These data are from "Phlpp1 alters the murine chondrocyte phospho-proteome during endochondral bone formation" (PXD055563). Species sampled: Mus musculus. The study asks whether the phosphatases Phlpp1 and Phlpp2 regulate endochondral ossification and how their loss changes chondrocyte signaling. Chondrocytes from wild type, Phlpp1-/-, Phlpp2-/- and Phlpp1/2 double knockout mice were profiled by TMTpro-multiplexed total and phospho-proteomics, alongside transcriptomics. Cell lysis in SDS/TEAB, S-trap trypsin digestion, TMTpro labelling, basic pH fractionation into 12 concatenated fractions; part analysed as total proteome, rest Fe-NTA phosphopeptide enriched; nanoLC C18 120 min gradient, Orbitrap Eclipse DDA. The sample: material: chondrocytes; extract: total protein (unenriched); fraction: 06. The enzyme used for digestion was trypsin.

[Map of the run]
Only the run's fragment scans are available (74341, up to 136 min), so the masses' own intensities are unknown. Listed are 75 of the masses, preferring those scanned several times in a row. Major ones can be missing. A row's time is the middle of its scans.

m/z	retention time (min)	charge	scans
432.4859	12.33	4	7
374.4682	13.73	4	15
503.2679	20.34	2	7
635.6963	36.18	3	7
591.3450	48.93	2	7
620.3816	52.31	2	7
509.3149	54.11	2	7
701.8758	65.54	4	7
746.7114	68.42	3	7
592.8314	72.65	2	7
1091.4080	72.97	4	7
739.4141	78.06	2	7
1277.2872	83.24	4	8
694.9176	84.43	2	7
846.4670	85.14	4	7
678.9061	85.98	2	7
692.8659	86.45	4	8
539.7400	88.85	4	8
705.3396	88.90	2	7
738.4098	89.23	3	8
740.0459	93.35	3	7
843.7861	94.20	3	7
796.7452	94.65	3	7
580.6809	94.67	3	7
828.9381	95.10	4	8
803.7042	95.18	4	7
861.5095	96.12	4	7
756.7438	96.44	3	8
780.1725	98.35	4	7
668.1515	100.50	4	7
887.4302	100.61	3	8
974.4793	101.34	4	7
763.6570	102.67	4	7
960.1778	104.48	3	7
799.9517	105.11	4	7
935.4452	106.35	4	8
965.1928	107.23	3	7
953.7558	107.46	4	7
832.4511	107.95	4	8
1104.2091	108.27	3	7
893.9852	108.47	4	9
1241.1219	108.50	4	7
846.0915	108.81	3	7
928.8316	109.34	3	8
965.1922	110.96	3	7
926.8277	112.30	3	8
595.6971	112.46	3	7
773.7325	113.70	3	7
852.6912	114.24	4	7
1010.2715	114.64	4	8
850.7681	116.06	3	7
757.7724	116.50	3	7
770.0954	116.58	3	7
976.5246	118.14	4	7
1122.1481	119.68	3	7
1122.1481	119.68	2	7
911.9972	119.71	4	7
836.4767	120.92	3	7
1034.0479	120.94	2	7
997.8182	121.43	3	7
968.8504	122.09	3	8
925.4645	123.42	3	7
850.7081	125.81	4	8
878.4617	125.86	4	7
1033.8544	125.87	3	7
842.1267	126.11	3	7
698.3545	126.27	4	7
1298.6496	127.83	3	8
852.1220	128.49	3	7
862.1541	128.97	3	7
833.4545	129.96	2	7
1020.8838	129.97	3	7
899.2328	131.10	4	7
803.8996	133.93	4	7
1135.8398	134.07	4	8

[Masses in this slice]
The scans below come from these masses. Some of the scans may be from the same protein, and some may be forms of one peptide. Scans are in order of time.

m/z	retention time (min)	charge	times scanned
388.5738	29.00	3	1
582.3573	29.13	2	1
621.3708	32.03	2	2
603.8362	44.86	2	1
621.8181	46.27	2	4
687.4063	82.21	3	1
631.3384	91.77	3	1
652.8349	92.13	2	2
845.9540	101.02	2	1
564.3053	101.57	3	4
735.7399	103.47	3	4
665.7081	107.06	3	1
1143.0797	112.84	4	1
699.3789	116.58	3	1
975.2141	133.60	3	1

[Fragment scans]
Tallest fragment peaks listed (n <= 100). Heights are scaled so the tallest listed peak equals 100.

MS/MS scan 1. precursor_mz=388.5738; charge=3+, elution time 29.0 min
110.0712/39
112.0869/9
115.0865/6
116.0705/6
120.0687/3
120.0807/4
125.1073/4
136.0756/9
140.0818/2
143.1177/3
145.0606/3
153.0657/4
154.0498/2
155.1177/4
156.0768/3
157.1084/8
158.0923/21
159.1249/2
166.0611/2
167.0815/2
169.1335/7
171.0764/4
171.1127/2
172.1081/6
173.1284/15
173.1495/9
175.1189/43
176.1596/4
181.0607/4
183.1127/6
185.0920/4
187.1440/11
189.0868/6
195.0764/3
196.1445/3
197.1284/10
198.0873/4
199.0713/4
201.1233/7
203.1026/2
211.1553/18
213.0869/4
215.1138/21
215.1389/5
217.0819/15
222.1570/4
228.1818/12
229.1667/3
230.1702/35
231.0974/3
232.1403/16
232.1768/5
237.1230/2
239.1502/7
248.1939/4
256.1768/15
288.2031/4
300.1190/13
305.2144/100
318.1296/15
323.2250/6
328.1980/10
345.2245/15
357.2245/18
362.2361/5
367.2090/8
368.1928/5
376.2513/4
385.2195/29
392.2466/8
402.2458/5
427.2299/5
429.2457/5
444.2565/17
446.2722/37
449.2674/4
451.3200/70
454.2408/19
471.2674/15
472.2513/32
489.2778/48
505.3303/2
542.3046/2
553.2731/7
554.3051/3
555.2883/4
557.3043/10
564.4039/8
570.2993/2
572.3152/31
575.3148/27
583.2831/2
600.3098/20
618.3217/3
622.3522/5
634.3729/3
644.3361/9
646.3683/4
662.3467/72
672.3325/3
Peak assignments:
112.0869  Imm-R-NH3
120.0807  b2-NH3++
228.1818  a2
239.1502  b2-NH3
256.1768  b2
305.2144  cleaved tag
357.2245  a3
367.2090  b3-H2O
368.1928  b3-NH3
385.2195  b3
444.2565  a4
451.3200  y1
454.2408  b4-H2O
472.2513  b4
564.4039  y2
572.3152  a5
583.2831  b5-NH3
600.3098  b5
Best match: RVESQLK[+304.2071]
Confidence in the match: 98%
From: Aspartate aminotransferase, mitochondrial (Got2, P05202)

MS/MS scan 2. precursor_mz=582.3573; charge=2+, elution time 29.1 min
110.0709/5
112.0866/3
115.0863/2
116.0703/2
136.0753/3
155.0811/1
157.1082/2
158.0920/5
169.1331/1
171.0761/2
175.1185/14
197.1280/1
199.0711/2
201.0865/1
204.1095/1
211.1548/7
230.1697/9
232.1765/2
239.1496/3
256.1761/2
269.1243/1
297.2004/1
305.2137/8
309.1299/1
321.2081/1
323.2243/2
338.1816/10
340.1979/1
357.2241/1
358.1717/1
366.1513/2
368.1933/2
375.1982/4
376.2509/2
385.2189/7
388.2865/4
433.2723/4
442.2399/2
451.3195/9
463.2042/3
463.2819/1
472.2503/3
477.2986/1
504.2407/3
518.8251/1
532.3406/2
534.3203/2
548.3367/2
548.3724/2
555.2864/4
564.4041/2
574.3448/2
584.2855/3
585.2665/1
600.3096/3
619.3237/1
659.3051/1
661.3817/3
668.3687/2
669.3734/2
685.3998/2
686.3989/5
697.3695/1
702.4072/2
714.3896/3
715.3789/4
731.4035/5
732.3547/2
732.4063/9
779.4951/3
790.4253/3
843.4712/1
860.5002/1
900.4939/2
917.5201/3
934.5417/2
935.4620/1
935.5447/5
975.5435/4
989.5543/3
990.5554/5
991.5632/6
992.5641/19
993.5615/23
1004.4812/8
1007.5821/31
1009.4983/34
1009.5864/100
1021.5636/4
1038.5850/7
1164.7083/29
The same neutral mass as scan 1, in a different charge state and at about the same time. The peaks in common include scan 1's b2, b3, b4, b5, y1 and y2.
Peak assignments:
112.0866  Imm-R-NH3
239.1496  b2-NH3
256.1761  b2
305.2137  cleaved tag
357.2241  a3
368.1933  b3-NH3
385.2189  b3
451.3195  y1
472.2503  b4
564.4041  y2
600.3096  b5
779.4951  y4
Best match: RVESQLK[+304.2071]
Confidence in the match: 55%
From: Aspartate aminotransferase, mitochondrial (Got2, P05202), if the peptide is right

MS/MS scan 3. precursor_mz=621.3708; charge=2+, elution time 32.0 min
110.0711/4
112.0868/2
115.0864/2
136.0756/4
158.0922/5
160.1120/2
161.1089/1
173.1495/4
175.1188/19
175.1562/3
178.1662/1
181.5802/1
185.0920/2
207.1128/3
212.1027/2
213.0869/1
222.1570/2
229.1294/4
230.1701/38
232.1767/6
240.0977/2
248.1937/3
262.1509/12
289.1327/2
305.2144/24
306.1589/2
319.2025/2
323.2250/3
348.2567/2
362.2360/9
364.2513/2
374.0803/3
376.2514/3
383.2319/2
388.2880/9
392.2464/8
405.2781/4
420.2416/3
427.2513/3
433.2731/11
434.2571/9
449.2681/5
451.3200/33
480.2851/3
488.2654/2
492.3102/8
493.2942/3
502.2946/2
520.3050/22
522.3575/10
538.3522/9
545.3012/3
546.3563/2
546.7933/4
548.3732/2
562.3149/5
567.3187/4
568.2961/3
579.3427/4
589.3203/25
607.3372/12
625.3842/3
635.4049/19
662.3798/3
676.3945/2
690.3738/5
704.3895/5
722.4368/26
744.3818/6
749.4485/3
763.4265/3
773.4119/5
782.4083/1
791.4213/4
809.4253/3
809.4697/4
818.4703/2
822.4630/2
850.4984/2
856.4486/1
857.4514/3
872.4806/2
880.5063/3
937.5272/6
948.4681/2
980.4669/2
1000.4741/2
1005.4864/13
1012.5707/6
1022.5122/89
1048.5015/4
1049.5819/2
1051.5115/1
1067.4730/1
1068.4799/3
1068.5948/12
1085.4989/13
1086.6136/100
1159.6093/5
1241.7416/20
Peak assignments:
305.2144  cleaved tag
362.2360  b1
405.2781  a2
433.2731  b2
451.3200  y1
492.3102  a3
502.2946  b3-H2O
520.3050  b3
538.3522  y2
625.3842  y3
676.3945  a5
704.3895  b5
722.4368  y4
763.4265  a6
773.4119  b6-H2O
791.4213  b6
809.4697  y5
880.5063  y6
1241.7416  precursor
Best match: [+304.2071]-GASPSSK[+304.2071]
Confidence in the match: 95%
From: BTB/POZ domain-containing adapter for CUL3-mediated RhoA degradation protein 3 (Kctd10, Q922M3)

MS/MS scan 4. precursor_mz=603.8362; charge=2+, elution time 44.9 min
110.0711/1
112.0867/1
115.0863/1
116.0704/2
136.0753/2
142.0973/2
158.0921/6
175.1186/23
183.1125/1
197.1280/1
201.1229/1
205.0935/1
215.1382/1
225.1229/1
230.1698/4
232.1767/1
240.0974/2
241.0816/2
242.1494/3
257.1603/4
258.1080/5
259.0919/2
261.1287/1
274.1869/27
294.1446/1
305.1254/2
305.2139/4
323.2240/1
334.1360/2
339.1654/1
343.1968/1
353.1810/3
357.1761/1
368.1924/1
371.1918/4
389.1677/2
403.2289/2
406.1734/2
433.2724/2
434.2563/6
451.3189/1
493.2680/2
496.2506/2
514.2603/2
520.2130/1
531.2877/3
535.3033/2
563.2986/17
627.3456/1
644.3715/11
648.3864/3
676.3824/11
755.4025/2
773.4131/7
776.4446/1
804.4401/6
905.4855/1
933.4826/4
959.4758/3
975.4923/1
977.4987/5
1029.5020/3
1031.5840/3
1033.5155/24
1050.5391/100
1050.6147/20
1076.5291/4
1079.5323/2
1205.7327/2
Peak assignments:
112.0867  Imm-R-NH3
158.0921  y1-NH3
175.1186  y1
257.1603  y2-NH3
274.1869  y2
305.2139  cleaved tag
339.1654  internal-QEV-H2O
353.1810  internal-EIQ-H2O
357.1761  internal-QEV
371.1918  internal-EIQ
403.2289  y3
434.2563  b1
514.2603  y4-NH3
531.2877  y4
535.3033  a2
563.2986  b2
627.3456  y5-NH3
644.3715  y5
648.3864  a3
676.3824  b3
755.4025  y6-H2O
773.4131  y6
776.4446  a4
804.4401  b4
905.4855  a5
933.4826  b5
Best match: [+304.2071]-EEIQEVR
Confidence in the match: 95%
From: Pyruvate dehydrogenase E1 component subunit alpha, somatic form, mitochondrial (Pdha1, P35486) (or a close relative)

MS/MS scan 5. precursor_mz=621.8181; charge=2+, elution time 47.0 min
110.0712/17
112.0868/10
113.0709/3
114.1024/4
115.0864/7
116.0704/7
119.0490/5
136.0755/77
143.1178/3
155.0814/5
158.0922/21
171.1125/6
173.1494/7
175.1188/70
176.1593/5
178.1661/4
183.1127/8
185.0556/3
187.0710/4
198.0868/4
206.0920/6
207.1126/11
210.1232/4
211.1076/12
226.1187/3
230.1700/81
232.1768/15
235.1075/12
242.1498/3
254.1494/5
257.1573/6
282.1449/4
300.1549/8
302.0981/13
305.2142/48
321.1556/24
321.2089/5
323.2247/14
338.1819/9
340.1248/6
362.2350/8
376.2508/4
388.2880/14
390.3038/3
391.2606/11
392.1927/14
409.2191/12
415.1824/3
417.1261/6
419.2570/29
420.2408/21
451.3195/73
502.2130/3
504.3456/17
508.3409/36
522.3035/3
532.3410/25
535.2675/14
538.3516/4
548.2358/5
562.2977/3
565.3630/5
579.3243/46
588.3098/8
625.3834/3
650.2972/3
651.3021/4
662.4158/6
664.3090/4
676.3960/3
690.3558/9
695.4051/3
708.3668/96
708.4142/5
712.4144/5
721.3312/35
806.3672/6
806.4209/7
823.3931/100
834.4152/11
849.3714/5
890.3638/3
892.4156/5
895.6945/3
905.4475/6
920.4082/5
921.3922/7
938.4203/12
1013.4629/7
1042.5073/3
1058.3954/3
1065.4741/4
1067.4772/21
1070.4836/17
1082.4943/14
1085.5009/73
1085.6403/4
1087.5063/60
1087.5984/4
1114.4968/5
Peak assignments:
112.0868  Imm-R-NH3
136.0755  Imm-Y
158.0922  y1-NH3
175.1188  y1
242.1498  internal-GIA
282.1449  internal-EGI-H2O
300.1549  internal-EGI
302.0981  internal-DEG
305.2142  cleaved tag
321.1556  y2-NH3
338.1819  y2
392.1927  y3-NH3
409.2191  y3
415.1824  internal-DEGI
420.2408  b1
522.3035  y4
535.2675  b2
562.2977  y5-NH3
579.3243  y5
664.3090  b3
690.3558  y6-H2O
708.3668  y6
721.3312  b4
806.3672  y7-NH3
806.4209  a5
823.3931  y7
834.4152  b5
905.4475  b6
Best match: [+304.2071]-N[+0.9840]DEGIAYR
Confidence in the match: 99%
From: Peroxiredoxin-2 (Prdx2, Q61171)

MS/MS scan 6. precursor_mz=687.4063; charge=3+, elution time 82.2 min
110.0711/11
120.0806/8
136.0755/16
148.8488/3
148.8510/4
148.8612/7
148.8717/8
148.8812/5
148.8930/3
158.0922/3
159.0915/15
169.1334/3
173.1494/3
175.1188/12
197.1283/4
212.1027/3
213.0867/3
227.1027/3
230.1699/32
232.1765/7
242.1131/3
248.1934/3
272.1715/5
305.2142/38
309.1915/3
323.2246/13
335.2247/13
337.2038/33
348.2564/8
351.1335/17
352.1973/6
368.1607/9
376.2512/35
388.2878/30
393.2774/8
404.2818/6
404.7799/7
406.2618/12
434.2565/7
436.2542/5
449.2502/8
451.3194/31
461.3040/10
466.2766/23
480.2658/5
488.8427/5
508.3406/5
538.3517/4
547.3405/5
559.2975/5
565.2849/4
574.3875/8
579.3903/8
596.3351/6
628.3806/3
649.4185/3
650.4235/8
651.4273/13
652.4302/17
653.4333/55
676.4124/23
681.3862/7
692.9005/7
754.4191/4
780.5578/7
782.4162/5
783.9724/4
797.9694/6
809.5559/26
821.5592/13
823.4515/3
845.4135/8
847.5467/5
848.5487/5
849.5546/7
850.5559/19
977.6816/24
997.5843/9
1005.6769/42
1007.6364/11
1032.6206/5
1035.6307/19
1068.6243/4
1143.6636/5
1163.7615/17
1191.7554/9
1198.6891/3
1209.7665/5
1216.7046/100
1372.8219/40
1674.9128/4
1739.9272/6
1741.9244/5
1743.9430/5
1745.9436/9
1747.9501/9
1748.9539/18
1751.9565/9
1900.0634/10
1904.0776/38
Peak assignments:
120.0806  Imm-F
158.0922  y1-NH3
175.1188  y1
272.1715  y2
305.2142  cleaved tag
352.1973  y3-NH3
406.2618  a1
434.2565  b1
449.2502  y4-NH3
466.2766  y4
547.3405  b2
628.3806  b5++
676.4124  y6
692.9005  b6++
797.9694  b8++
823.4515  b4
Best match: [+304.2071]-ELFEK[+304.2071]EPLPPPR
Confidence in the match: 90%
From: Pre-mRNA-splicing factor ISY1 homolog (Isy1, Q69ZQ2)

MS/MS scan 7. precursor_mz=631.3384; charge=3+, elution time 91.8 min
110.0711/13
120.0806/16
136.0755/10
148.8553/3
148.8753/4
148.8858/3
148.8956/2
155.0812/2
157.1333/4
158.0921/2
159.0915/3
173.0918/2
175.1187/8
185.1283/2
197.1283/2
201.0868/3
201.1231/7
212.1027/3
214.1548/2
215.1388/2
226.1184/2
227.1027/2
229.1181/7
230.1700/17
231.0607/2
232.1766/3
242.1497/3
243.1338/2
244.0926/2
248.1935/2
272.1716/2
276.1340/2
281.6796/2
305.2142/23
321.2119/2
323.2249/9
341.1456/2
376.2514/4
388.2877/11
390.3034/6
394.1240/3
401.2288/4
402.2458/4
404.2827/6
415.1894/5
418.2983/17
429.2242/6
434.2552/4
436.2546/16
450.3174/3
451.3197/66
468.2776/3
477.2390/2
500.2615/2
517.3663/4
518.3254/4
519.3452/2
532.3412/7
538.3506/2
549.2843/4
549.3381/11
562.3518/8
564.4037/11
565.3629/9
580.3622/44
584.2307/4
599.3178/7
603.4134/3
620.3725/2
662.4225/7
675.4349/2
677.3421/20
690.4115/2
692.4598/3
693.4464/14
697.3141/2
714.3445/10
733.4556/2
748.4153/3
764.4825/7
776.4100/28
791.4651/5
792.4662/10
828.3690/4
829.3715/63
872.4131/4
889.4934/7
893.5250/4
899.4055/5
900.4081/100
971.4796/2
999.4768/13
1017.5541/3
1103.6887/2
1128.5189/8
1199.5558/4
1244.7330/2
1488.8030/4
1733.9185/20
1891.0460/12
Peak assignments:
136.0755  Imm-Y
157.1333  internal-AI-CO
173.0918  internal-EA-CO
185.1283  internal-AI
201.0868  internal-EA
201.1231  internal-VE-CO
215.1388  internal-IE-CO
229.1181  internal-VE
231.0607  internal-DD
243.1338  internal-IE
281.6796  y2-H2O++
305.2142  cleaved tag
394.1240  internal-YDD
436.2546  b1
451.3197  y1
562.3518  y2-H2O
580.3622  y2
599.3178  b2
675.4349  y3-H2O
693.4464  y3
714.3445  b3
764.4825  y4
829.3715  b4
872.4131  a5
893.5250  y5
900.4081  b5
971.4796  a6
999.4768  b6
1128.5189  b7
1199.5558  b8
Best match: [+304.2071]-MYDDAVEAIEK[+304.2071]
Confidence in the match: 99%
From: Mannosyl-oligosaccharide 1,2-alpha-mannosidase IB (Man1a2, P39098)

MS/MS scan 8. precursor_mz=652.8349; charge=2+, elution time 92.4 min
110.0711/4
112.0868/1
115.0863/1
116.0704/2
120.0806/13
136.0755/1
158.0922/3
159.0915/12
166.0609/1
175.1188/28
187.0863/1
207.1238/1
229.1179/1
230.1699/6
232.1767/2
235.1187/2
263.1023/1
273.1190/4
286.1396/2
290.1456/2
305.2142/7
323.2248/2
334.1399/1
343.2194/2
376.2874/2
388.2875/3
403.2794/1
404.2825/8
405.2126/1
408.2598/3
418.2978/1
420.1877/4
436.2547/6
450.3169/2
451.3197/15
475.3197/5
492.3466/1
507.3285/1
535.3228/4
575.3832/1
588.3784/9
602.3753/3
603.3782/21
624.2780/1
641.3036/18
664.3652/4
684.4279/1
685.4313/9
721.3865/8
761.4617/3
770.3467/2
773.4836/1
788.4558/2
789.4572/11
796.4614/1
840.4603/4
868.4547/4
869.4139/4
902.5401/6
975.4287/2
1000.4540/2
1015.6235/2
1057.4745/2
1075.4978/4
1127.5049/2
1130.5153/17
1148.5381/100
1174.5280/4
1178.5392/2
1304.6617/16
Peak assignments:
112.0868  Imm-R-NH3
120.0806  Imm-F
158.0922  y1-NH3
175.1188  y1
273.1190  y2-NH3
286.1396  internal-VEG
290.1456  y2
305.2142  cleaved tag
334.1399  internal-EGF
408.2598  a1
420.1877  y3-NH3
436.2547  b1
507.3285  a2
535.3228  b2
624.2780  y5-NH3
641.3036  y5
664.3652  b3
721.3865  b4
770.3467  y6
840.4603  a5
868.4547  b5
869.4139  y7
1304.6617  precursor
Best match: [+304.2071]-MVEGFFDR
Confidence in the match: 99%
From: Glutamate dehydrogenase 1, mitochondrial (Glud1, P26443)
Probably co-isolated: [+304.2071]-VAQWLIQEPHK[+304.2071], 3+, precursor 653.06. Ions: y1 451.3197, b2 475.3197, y2 588.3784, b3 603.3782, y3 685.4313, b4 789.4572, b5 902.5401, b6 1015.6235

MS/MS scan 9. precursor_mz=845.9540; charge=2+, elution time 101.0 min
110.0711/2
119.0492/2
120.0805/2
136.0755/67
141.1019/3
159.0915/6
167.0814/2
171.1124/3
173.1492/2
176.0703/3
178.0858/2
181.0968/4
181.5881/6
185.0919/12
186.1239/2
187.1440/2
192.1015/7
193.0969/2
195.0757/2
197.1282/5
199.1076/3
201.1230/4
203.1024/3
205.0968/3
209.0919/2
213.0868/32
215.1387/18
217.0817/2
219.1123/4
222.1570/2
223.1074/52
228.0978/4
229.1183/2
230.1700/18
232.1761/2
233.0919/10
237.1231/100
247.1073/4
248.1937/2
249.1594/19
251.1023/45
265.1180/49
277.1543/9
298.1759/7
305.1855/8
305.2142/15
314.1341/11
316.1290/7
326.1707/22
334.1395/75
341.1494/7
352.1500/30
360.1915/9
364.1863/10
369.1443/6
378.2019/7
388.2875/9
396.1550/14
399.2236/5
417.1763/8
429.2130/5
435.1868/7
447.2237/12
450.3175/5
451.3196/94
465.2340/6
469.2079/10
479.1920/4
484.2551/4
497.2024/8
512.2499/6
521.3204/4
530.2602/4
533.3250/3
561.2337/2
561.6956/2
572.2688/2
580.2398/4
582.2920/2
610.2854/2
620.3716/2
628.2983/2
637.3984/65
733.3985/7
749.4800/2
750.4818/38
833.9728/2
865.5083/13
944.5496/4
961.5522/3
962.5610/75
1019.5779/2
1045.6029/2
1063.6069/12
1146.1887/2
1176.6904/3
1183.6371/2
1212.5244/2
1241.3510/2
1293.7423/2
Peak assignments:
136.0755  Imm-Y
159.0915  Imm-W
171.1124  internal-TP-CO
181.0968  internal-TP-H2O
185.0919  internal-PD-CO
187.1440  internal-LT-CO
197.1282  internal-LT-H2O
199.1076  internal-TP
201.1230  internal-DL-CO
213.0868  internal-PD
215.1387  internal-LT
223.1074  internal-YS-CO
229.1183  internal-DL
233.0919  internal-YS-H2O
237.1231  a2
247.1073  b2-H2O
249.1594  internal-YL-CO
251.1023  internal-YS
265.1180  b2
277.1543  internal-YL
305.2142  cleaved tag
314.1341  internal-TPD
326.1707  internal-PDL
334.1395  b3-H2O
352.1500  b3
360.1915  internal-YLT-H2O
364.1863  internal-SYL
378.2019  internal-YLT
451.3196  y1
465.2340  internal-SYLT
497.2024  b4-H2O
512.2499  internal-PDLW
610.2854  b5-H2O
620.3716  y2-NH3
628.2983  b5
637.3984  y2
750.4818  y3
865.5083  y4
944.5496  y5-H2O
962.5610  y5
1045.6029  y6-H2O
1063.6069  y6
1176.6904  y7
Best match: TYSYLTPDLWK[+304.2071]
Confidence in the match: 99%
From: Small ribosomal subunit protein uS5 (Rps2, P25444)

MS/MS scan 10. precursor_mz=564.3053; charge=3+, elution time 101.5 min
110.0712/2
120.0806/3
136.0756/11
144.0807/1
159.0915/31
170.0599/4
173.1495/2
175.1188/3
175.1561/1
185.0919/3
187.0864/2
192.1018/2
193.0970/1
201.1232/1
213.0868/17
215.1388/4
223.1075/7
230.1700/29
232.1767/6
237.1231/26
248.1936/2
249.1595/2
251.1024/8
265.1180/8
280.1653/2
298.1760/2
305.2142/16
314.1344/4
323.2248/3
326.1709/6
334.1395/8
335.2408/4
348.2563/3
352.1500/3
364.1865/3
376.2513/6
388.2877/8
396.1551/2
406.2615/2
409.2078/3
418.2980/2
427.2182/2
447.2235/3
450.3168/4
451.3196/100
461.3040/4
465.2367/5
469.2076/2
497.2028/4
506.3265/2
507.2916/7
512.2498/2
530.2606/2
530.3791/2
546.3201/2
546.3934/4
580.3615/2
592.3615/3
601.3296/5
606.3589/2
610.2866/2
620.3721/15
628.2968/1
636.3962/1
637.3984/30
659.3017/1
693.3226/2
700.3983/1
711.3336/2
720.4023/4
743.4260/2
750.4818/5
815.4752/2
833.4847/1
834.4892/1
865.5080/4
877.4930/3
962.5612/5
The same neutral mass as scan 9, at another charge. The peaks in common include that scan's b2, b3, b5, y1, y2, y3, y4 and y5.
Peak assignments:
136.0756  Imm-Y
159.0915  Imm-W
185.0919  internal-PD-CO
213.0868  internal-PD
215.1388  internal-LT
223.1075  internal-YS-CO
237.1231  a2
251.1024  internal-YS
265.1180  b2
305.2142  cleaved tag
314.1344  internal-TPD
326.1709  internal-PDL
334.1395  b3-H2O
352.1500  b3
364.1865  internal-SYL
427.2182  internal-LTPD
451.3196  y1
465.2367  internal-SYLT
497.2028  b4-H2O
512.2498  internal-PDLW
610.2866  b5-H2O
620.3721  y2-NH3
628.2968  b5
637.3984  y2
711.3336  b6-H2O
750.4818  y3
865.5080  y4
962.5612  y5
Best match: TYSYLTPDLWK[+304.2071]
Confidence in the match: 99%
From: Small ribosomal subunit protein uS5 (Rps2, P25444)

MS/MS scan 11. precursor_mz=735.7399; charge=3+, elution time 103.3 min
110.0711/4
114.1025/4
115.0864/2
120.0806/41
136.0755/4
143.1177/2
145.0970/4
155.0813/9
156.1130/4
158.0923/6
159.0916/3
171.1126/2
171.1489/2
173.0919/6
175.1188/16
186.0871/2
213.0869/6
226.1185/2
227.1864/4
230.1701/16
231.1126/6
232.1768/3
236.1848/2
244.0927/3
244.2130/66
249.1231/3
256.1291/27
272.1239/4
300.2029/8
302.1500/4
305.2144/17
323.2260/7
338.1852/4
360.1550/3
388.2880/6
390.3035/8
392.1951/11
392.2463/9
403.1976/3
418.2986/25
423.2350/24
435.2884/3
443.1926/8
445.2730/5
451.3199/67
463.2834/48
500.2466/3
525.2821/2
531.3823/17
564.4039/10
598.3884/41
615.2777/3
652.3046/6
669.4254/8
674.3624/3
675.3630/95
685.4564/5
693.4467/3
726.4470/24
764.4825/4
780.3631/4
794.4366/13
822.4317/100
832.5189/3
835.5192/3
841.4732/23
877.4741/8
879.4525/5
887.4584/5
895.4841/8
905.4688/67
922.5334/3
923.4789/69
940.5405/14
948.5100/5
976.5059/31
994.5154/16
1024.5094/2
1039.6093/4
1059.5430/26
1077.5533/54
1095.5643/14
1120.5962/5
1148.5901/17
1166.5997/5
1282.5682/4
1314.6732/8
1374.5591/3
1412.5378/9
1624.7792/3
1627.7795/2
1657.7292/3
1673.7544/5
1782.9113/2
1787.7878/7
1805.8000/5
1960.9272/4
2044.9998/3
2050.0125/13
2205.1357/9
Peak assignments:
120.0806  Imm-F
143.1177  internal-AV-CO
145.0970  internal-TA-CO
155.0813  internal-TA-H2O
171.1126  internal-AV
173.0919  internal-TA
213.0869  internal-PD
231.1126  internal-FT-H2O
244.0927  internal-DGA
249.1231  internal-FT
272.1239  internal-VDG
305.2144  cleaved tag
360.1550  internal-PDF
392.2463  b1
435.2884  a2
445.2730  b2-H2O
451.3199  y1
463.2834  b2
598.3884  y2
669.4254  y3
675.3630  b4
726.4470  y4
794.4366  a5
822.4317  b5
841.4732  y5
895.4841  a6
905.4688  b6-H2O
922.5334  y6-H2O
923.4789  b6
940.5405  y6
976.5059  b7-H2O
994.5154  b7
1039.6093  y7
1077.5533  b8-H2O
1095.5643  b8
1148.5901  b9-H2O
1166.5997  b9
Best match: [+304.2071]-SAPDFTATAVVDGAFK[+304.2071]
Confidence in the match: 99%
From: Peroxiredoxin-2 (Prdx2, Q61171)

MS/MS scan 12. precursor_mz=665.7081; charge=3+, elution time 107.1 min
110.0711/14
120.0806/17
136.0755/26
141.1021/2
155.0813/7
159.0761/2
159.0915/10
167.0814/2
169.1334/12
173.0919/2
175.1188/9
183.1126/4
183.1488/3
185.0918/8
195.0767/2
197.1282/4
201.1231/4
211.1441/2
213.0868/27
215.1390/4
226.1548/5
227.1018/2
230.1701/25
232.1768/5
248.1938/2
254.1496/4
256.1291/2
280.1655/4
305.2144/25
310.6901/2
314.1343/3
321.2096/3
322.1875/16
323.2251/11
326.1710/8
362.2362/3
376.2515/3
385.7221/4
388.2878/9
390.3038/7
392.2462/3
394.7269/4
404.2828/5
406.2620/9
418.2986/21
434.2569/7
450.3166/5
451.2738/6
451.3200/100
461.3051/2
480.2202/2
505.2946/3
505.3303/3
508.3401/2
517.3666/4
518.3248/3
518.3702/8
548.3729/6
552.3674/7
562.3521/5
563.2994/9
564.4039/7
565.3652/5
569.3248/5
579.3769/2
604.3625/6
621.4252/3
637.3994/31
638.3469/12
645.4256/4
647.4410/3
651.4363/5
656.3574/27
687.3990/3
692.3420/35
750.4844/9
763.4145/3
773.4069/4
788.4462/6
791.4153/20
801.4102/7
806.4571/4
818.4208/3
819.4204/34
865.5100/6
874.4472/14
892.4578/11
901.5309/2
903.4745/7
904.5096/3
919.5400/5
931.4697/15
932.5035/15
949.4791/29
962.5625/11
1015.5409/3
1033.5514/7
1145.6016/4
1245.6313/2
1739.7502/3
Relative to scan 10, this peptide measures about 304.21 Da heavier. Recurring here: scan 10's y1, y2, y3, y4 and y5. Shifted by that mass: that scan's b2 to 569.3248, b3 to 656.3574, b5 to 932.5035.
Peak assignments:
136.0755  Imm-Y
159.0915  Imm-W
305.2144  cleaved tag
310.6901  y2-NH3++
314.1343  internal-TPD
326.1710  internal-PDL
406.2620  b1
451.3200  y1
569.3248  b2
637.3994  y2
638.3469  b3-H2O
656.3574  b3
750.4844  y3
801.4102  b4-H2O
819.4204  b4
865.5100  y4
904.5096  a5
932.5035  b5
962.5625  y5
1015.5409  b6-H2O
1033.5514  b6
1245.6313  b8
Best match: [+304.2071]-TYSYLTPDLWK[+304.2071]
Confidence in the match: 99%
From: Small ribosomal subunit protein uS5 (Rps2, P25444)
Probably co-isolated: [+304.2071]-EAVTTLIASGVSIK[+304.2071], 3+, precursor 666.41. Ions: b2 505.2946, y2 564.4039, b3 604.3625, y3 651.4363, b5 806.4571, b6 919.5400

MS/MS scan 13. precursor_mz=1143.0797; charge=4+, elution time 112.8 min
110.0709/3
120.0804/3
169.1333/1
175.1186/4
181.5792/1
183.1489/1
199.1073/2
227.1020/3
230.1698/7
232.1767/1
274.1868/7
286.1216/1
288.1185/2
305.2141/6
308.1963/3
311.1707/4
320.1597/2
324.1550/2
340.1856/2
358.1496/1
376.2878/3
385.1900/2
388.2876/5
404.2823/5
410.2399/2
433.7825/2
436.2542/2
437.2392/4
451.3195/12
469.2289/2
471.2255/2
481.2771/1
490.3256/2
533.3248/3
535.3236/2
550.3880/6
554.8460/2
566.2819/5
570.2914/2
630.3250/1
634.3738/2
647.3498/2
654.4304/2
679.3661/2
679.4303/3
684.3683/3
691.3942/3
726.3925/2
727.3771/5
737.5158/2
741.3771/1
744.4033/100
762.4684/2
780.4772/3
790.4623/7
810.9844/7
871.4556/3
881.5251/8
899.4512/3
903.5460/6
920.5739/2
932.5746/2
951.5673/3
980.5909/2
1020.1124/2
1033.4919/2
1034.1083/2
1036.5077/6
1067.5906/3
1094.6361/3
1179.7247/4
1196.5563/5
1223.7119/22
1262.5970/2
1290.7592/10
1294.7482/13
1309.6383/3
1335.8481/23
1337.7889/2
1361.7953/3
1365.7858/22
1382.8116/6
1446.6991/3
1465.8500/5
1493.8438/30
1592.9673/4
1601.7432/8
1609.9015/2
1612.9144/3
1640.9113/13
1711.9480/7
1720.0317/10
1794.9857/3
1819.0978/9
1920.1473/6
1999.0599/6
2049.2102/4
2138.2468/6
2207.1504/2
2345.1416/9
Peak assignments:
110.0709  Imm-H
120.0804  Imm-F
175.1186  y1
199.1073  internal-PE-CO
227.1020  internal-PE
274.1868  y2
288.1185  internal-TAD
305.2141  cleaved tag
308.1963  internal-PPL
320.1597  internal-FAT
324.1550  internal-PEP
340.1856  internal-PLE
358.1496  internal-GYH
433.7825  b2++
437.2392  internal-EPPL
469.2289  internal-PLEE
471.2255  internal-PPFE
490.3256  b3++
554.8460  b4++
566.2819  internal-PPLEE
570.2914  internal-PPFEV
630.3250  y5-NH3
647.3498  y5
679.3661  internal-PPLEEL
726.3925  y6-H2O
727.3771  y6-NH3
737.5158  b1
744.4033  y6
1033.4919  y9
1196.5563  y10
1223.7119  b5
1294.7482  b6
1309.6383  y11
1337.7889  a7
1365.7858  b7
1446.6991  y12
1465.8500  a8
1493.8438  b8
1612.9144  a9
1640.9113  b9
1711.9480  b10
1794.9857  b11-H2O
1999.0599  b13
2207.1504  b15-H2O
2345.1416  y20
Best match: [+304.2071]-K[+304.2071]EIEDAAQFATADPEPPLEELGYHIYSSDPPFEVR
Confidence in the match: 99%
From: Pyruvate dehydrogenase E1 component subunit alpha, somatic form, mitochondrial (Pdha1, P35486)

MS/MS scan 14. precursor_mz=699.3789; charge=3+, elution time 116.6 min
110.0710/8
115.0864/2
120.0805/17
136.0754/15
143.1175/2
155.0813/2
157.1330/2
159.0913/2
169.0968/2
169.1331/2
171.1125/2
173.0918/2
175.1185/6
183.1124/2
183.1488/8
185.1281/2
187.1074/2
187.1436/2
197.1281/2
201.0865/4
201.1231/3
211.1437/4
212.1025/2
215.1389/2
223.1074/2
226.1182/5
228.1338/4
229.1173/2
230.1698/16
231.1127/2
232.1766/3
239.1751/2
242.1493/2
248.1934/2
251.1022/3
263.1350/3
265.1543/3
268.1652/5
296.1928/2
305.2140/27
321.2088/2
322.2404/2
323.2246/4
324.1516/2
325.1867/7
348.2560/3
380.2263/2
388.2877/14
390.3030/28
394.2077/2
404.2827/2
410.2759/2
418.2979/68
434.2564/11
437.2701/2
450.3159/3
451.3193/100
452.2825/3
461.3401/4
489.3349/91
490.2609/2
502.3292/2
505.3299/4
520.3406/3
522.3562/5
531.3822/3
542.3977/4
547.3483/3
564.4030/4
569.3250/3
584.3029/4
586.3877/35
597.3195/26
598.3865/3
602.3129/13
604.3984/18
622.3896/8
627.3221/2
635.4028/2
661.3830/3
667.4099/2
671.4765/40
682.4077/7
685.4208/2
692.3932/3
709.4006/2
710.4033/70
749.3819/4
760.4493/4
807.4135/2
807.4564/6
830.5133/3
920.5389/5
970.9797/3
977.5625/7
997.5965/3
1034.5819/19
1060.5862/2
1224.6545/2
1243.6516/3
Peak assignments:
120.0805  Imm-F
136.0754  Imm-Y
228.1338  internal-IGG
242.1493  internal-GLA
268.1652  internal-PIG
305.2140  cleaved tag
325.1867  internal-PIGG
434.2564  b1
451.3193  y1
569.3250  a2
584.3029  y2-H2O
597.3195  b2
602.3129  y2
682.4077  a3
692.3932  b3-H2O
710.4033  b3
749.3819  y3
807.4564  b4
920.5389  b5
977.5625  b6
1034.5819  b7
Best match: [+304.2071]-EYLPIGGLAEFC[+47.9847]K[+304.2071]
Confidence in the match: 90%
From: Aspartate aminotransferase, mitochondrial (Got2, P05202)

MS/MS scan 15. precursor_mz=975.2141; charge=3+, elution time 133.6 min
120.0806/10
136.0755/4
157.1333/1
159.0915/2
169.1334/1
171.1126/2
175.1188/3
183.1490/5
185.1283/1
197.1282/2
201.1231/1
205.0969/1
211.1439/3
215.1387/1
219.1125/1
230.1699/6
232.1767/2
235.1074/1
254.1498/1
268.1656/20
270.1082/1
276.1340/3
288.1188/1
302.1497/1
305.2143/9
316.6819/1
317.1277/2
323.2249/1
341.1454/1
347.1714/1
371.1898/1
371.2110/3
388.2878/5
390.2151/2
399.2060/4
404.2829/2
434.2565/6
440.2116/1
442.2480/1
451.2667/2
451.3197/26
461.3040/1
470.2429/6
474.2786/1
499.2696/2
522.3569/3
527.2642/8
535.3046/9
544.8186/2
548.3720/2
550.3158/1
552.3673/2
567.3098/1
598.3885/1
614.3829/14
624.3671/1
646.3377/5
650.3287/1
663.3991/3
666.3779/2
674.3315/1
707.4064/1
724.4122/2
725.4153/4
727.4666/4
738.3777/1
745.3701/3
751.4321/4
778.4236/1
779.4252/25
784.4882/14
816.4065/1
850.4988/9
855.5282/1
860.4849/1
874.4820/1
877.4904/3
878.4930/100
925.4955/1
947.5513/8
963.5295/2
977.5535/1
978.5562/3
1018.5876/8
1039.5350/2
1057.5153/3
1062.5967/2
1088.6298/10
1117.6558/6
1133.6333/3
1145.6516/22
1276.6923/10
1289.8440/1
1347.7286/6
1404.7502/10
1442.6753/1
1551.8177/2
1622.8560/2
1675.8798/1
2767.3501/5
Peak assignments:
120.0806  Imm-F
136.0755  Imm-Y
157.1333  internal-AI-CO
169.1334  internal-VP-CO
171.1126  internal-IG
183.1490  internal-PI-CO
185.1283  internal-AI
197.1282  internal-VP
205.0969  internal-GF
211.1439  internal-PI
219.1125  internal-FA
235.1074  internal-AY
268.1656  internal-PIG
276.1340  internal-AGF
305.2143  cleaved tag
317.1277  internal-GMAG
347.1714  internal-AGFA
399.2060  internal-PIGM
434.2565  b1
451.3197  y1
470.2429  internal-PIGMA
474.2786  y5++
527.2642  internal-PIGMAG
535.3046  b2
614.3829  y2
727.4666  y3
751.4321  a4
779.4252  b4
784.4882  y4
850.4988  a5
860.4849  b5-H2O
878.4930  b5
947.5513  y5
1018.5876  y6
1088.6298  b7
1117.6558  y7
1145.6516  b8
1276.6923  b9
1347.7286  b10
1404.7502  b11
1551.8177  b12
1622.8560  b13
1675.8798  b14-H2O
Best match: [+304.2071]-ETPFVPIGMAGFAAIVAYGLYK[+304.2071]
Confidence in the match: 99%
From: HIG1 domain family member 1A, mitochondrial (Higd1a, Q9JLR9)

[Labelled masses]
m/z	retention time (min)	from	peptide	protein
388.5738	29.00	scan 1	RVESQLK[+304.2071]	Got2
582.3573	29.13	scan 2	RVESQLK[+304.2071] (uncertain)	Got2, if the peptide is right
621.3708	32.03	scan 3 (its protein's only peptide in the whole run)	[+304.2071]-GASPSSK[+304.2071]	Kctd10 (rests on one peptide)
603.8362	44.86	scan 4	[+304.2071]-EEIQEVR	Pdha1 (or a close relative)
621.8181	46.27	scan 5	[+304.2071]-N[+0.9840]DEGIAYR	Prdx2
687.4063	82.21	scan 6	[+304.2071]-ELFEK[+304.2071]EPLPPPR	Isy1
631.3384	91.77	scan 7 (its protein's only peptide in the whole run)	[+304.2071]-MYDDAVEAIEK[+304.2071]	Man1a2 (rests on one peptide)
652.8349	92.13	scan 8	[+304.2071]-MVEGFFDR	Glud1
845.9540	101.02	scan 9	TYSYLTPDLWK[+304.2071]	Rps2
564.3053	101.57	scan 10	TYSYLTPDLWK[+304.2071]	Rps2
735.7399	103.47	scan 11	[+304.2071]-SAPDFTATAVVDGAFK[+304.2071]	Prdx2
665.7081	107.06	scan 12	[+304.2071]-TYSYLTPDLWK[+304.2071]	Rps2
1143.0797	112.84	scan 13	[+304.2071]-K[+304.2071]EIEDAAQFATADPEPPLEELGYHIYSSDPPFEVR	Pdha1
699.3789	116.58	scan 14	[+304.2071]-EYLPIGGLAEFC[+47.9847]K[+304.2071]	Got2
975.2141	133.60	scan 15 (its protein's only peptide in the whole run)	[+304.2071]-ETPFVPIGMAGFAAIVAYGLYK[+304.2071]	Higd1a (rests on one peptide)

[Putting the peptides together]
- Scans 1 and 14: 2 peptides of Aspartate aminotransferase, mitochondrial (Got2, P05202). These scans cover residues 95-107 and 303-309 of its 430 residues. Scan 2 may belong here too.
- Scans 4 and 13: 2 peptides of Pyruvate dehydrogenase E1 component subunit alpha, somatic form, mitochondrial (Pdha1, P35486). These scans cover residues 305-311 and 344-378 of its 390 residues. 1 of the peptides could also come from a close relative.
- Scans 5 and 11: 2 peptides of Peroxiredoxin-2 (Prdx2, Q61171). These scans cover residues 11-26 and 120-127 of its 198 residues.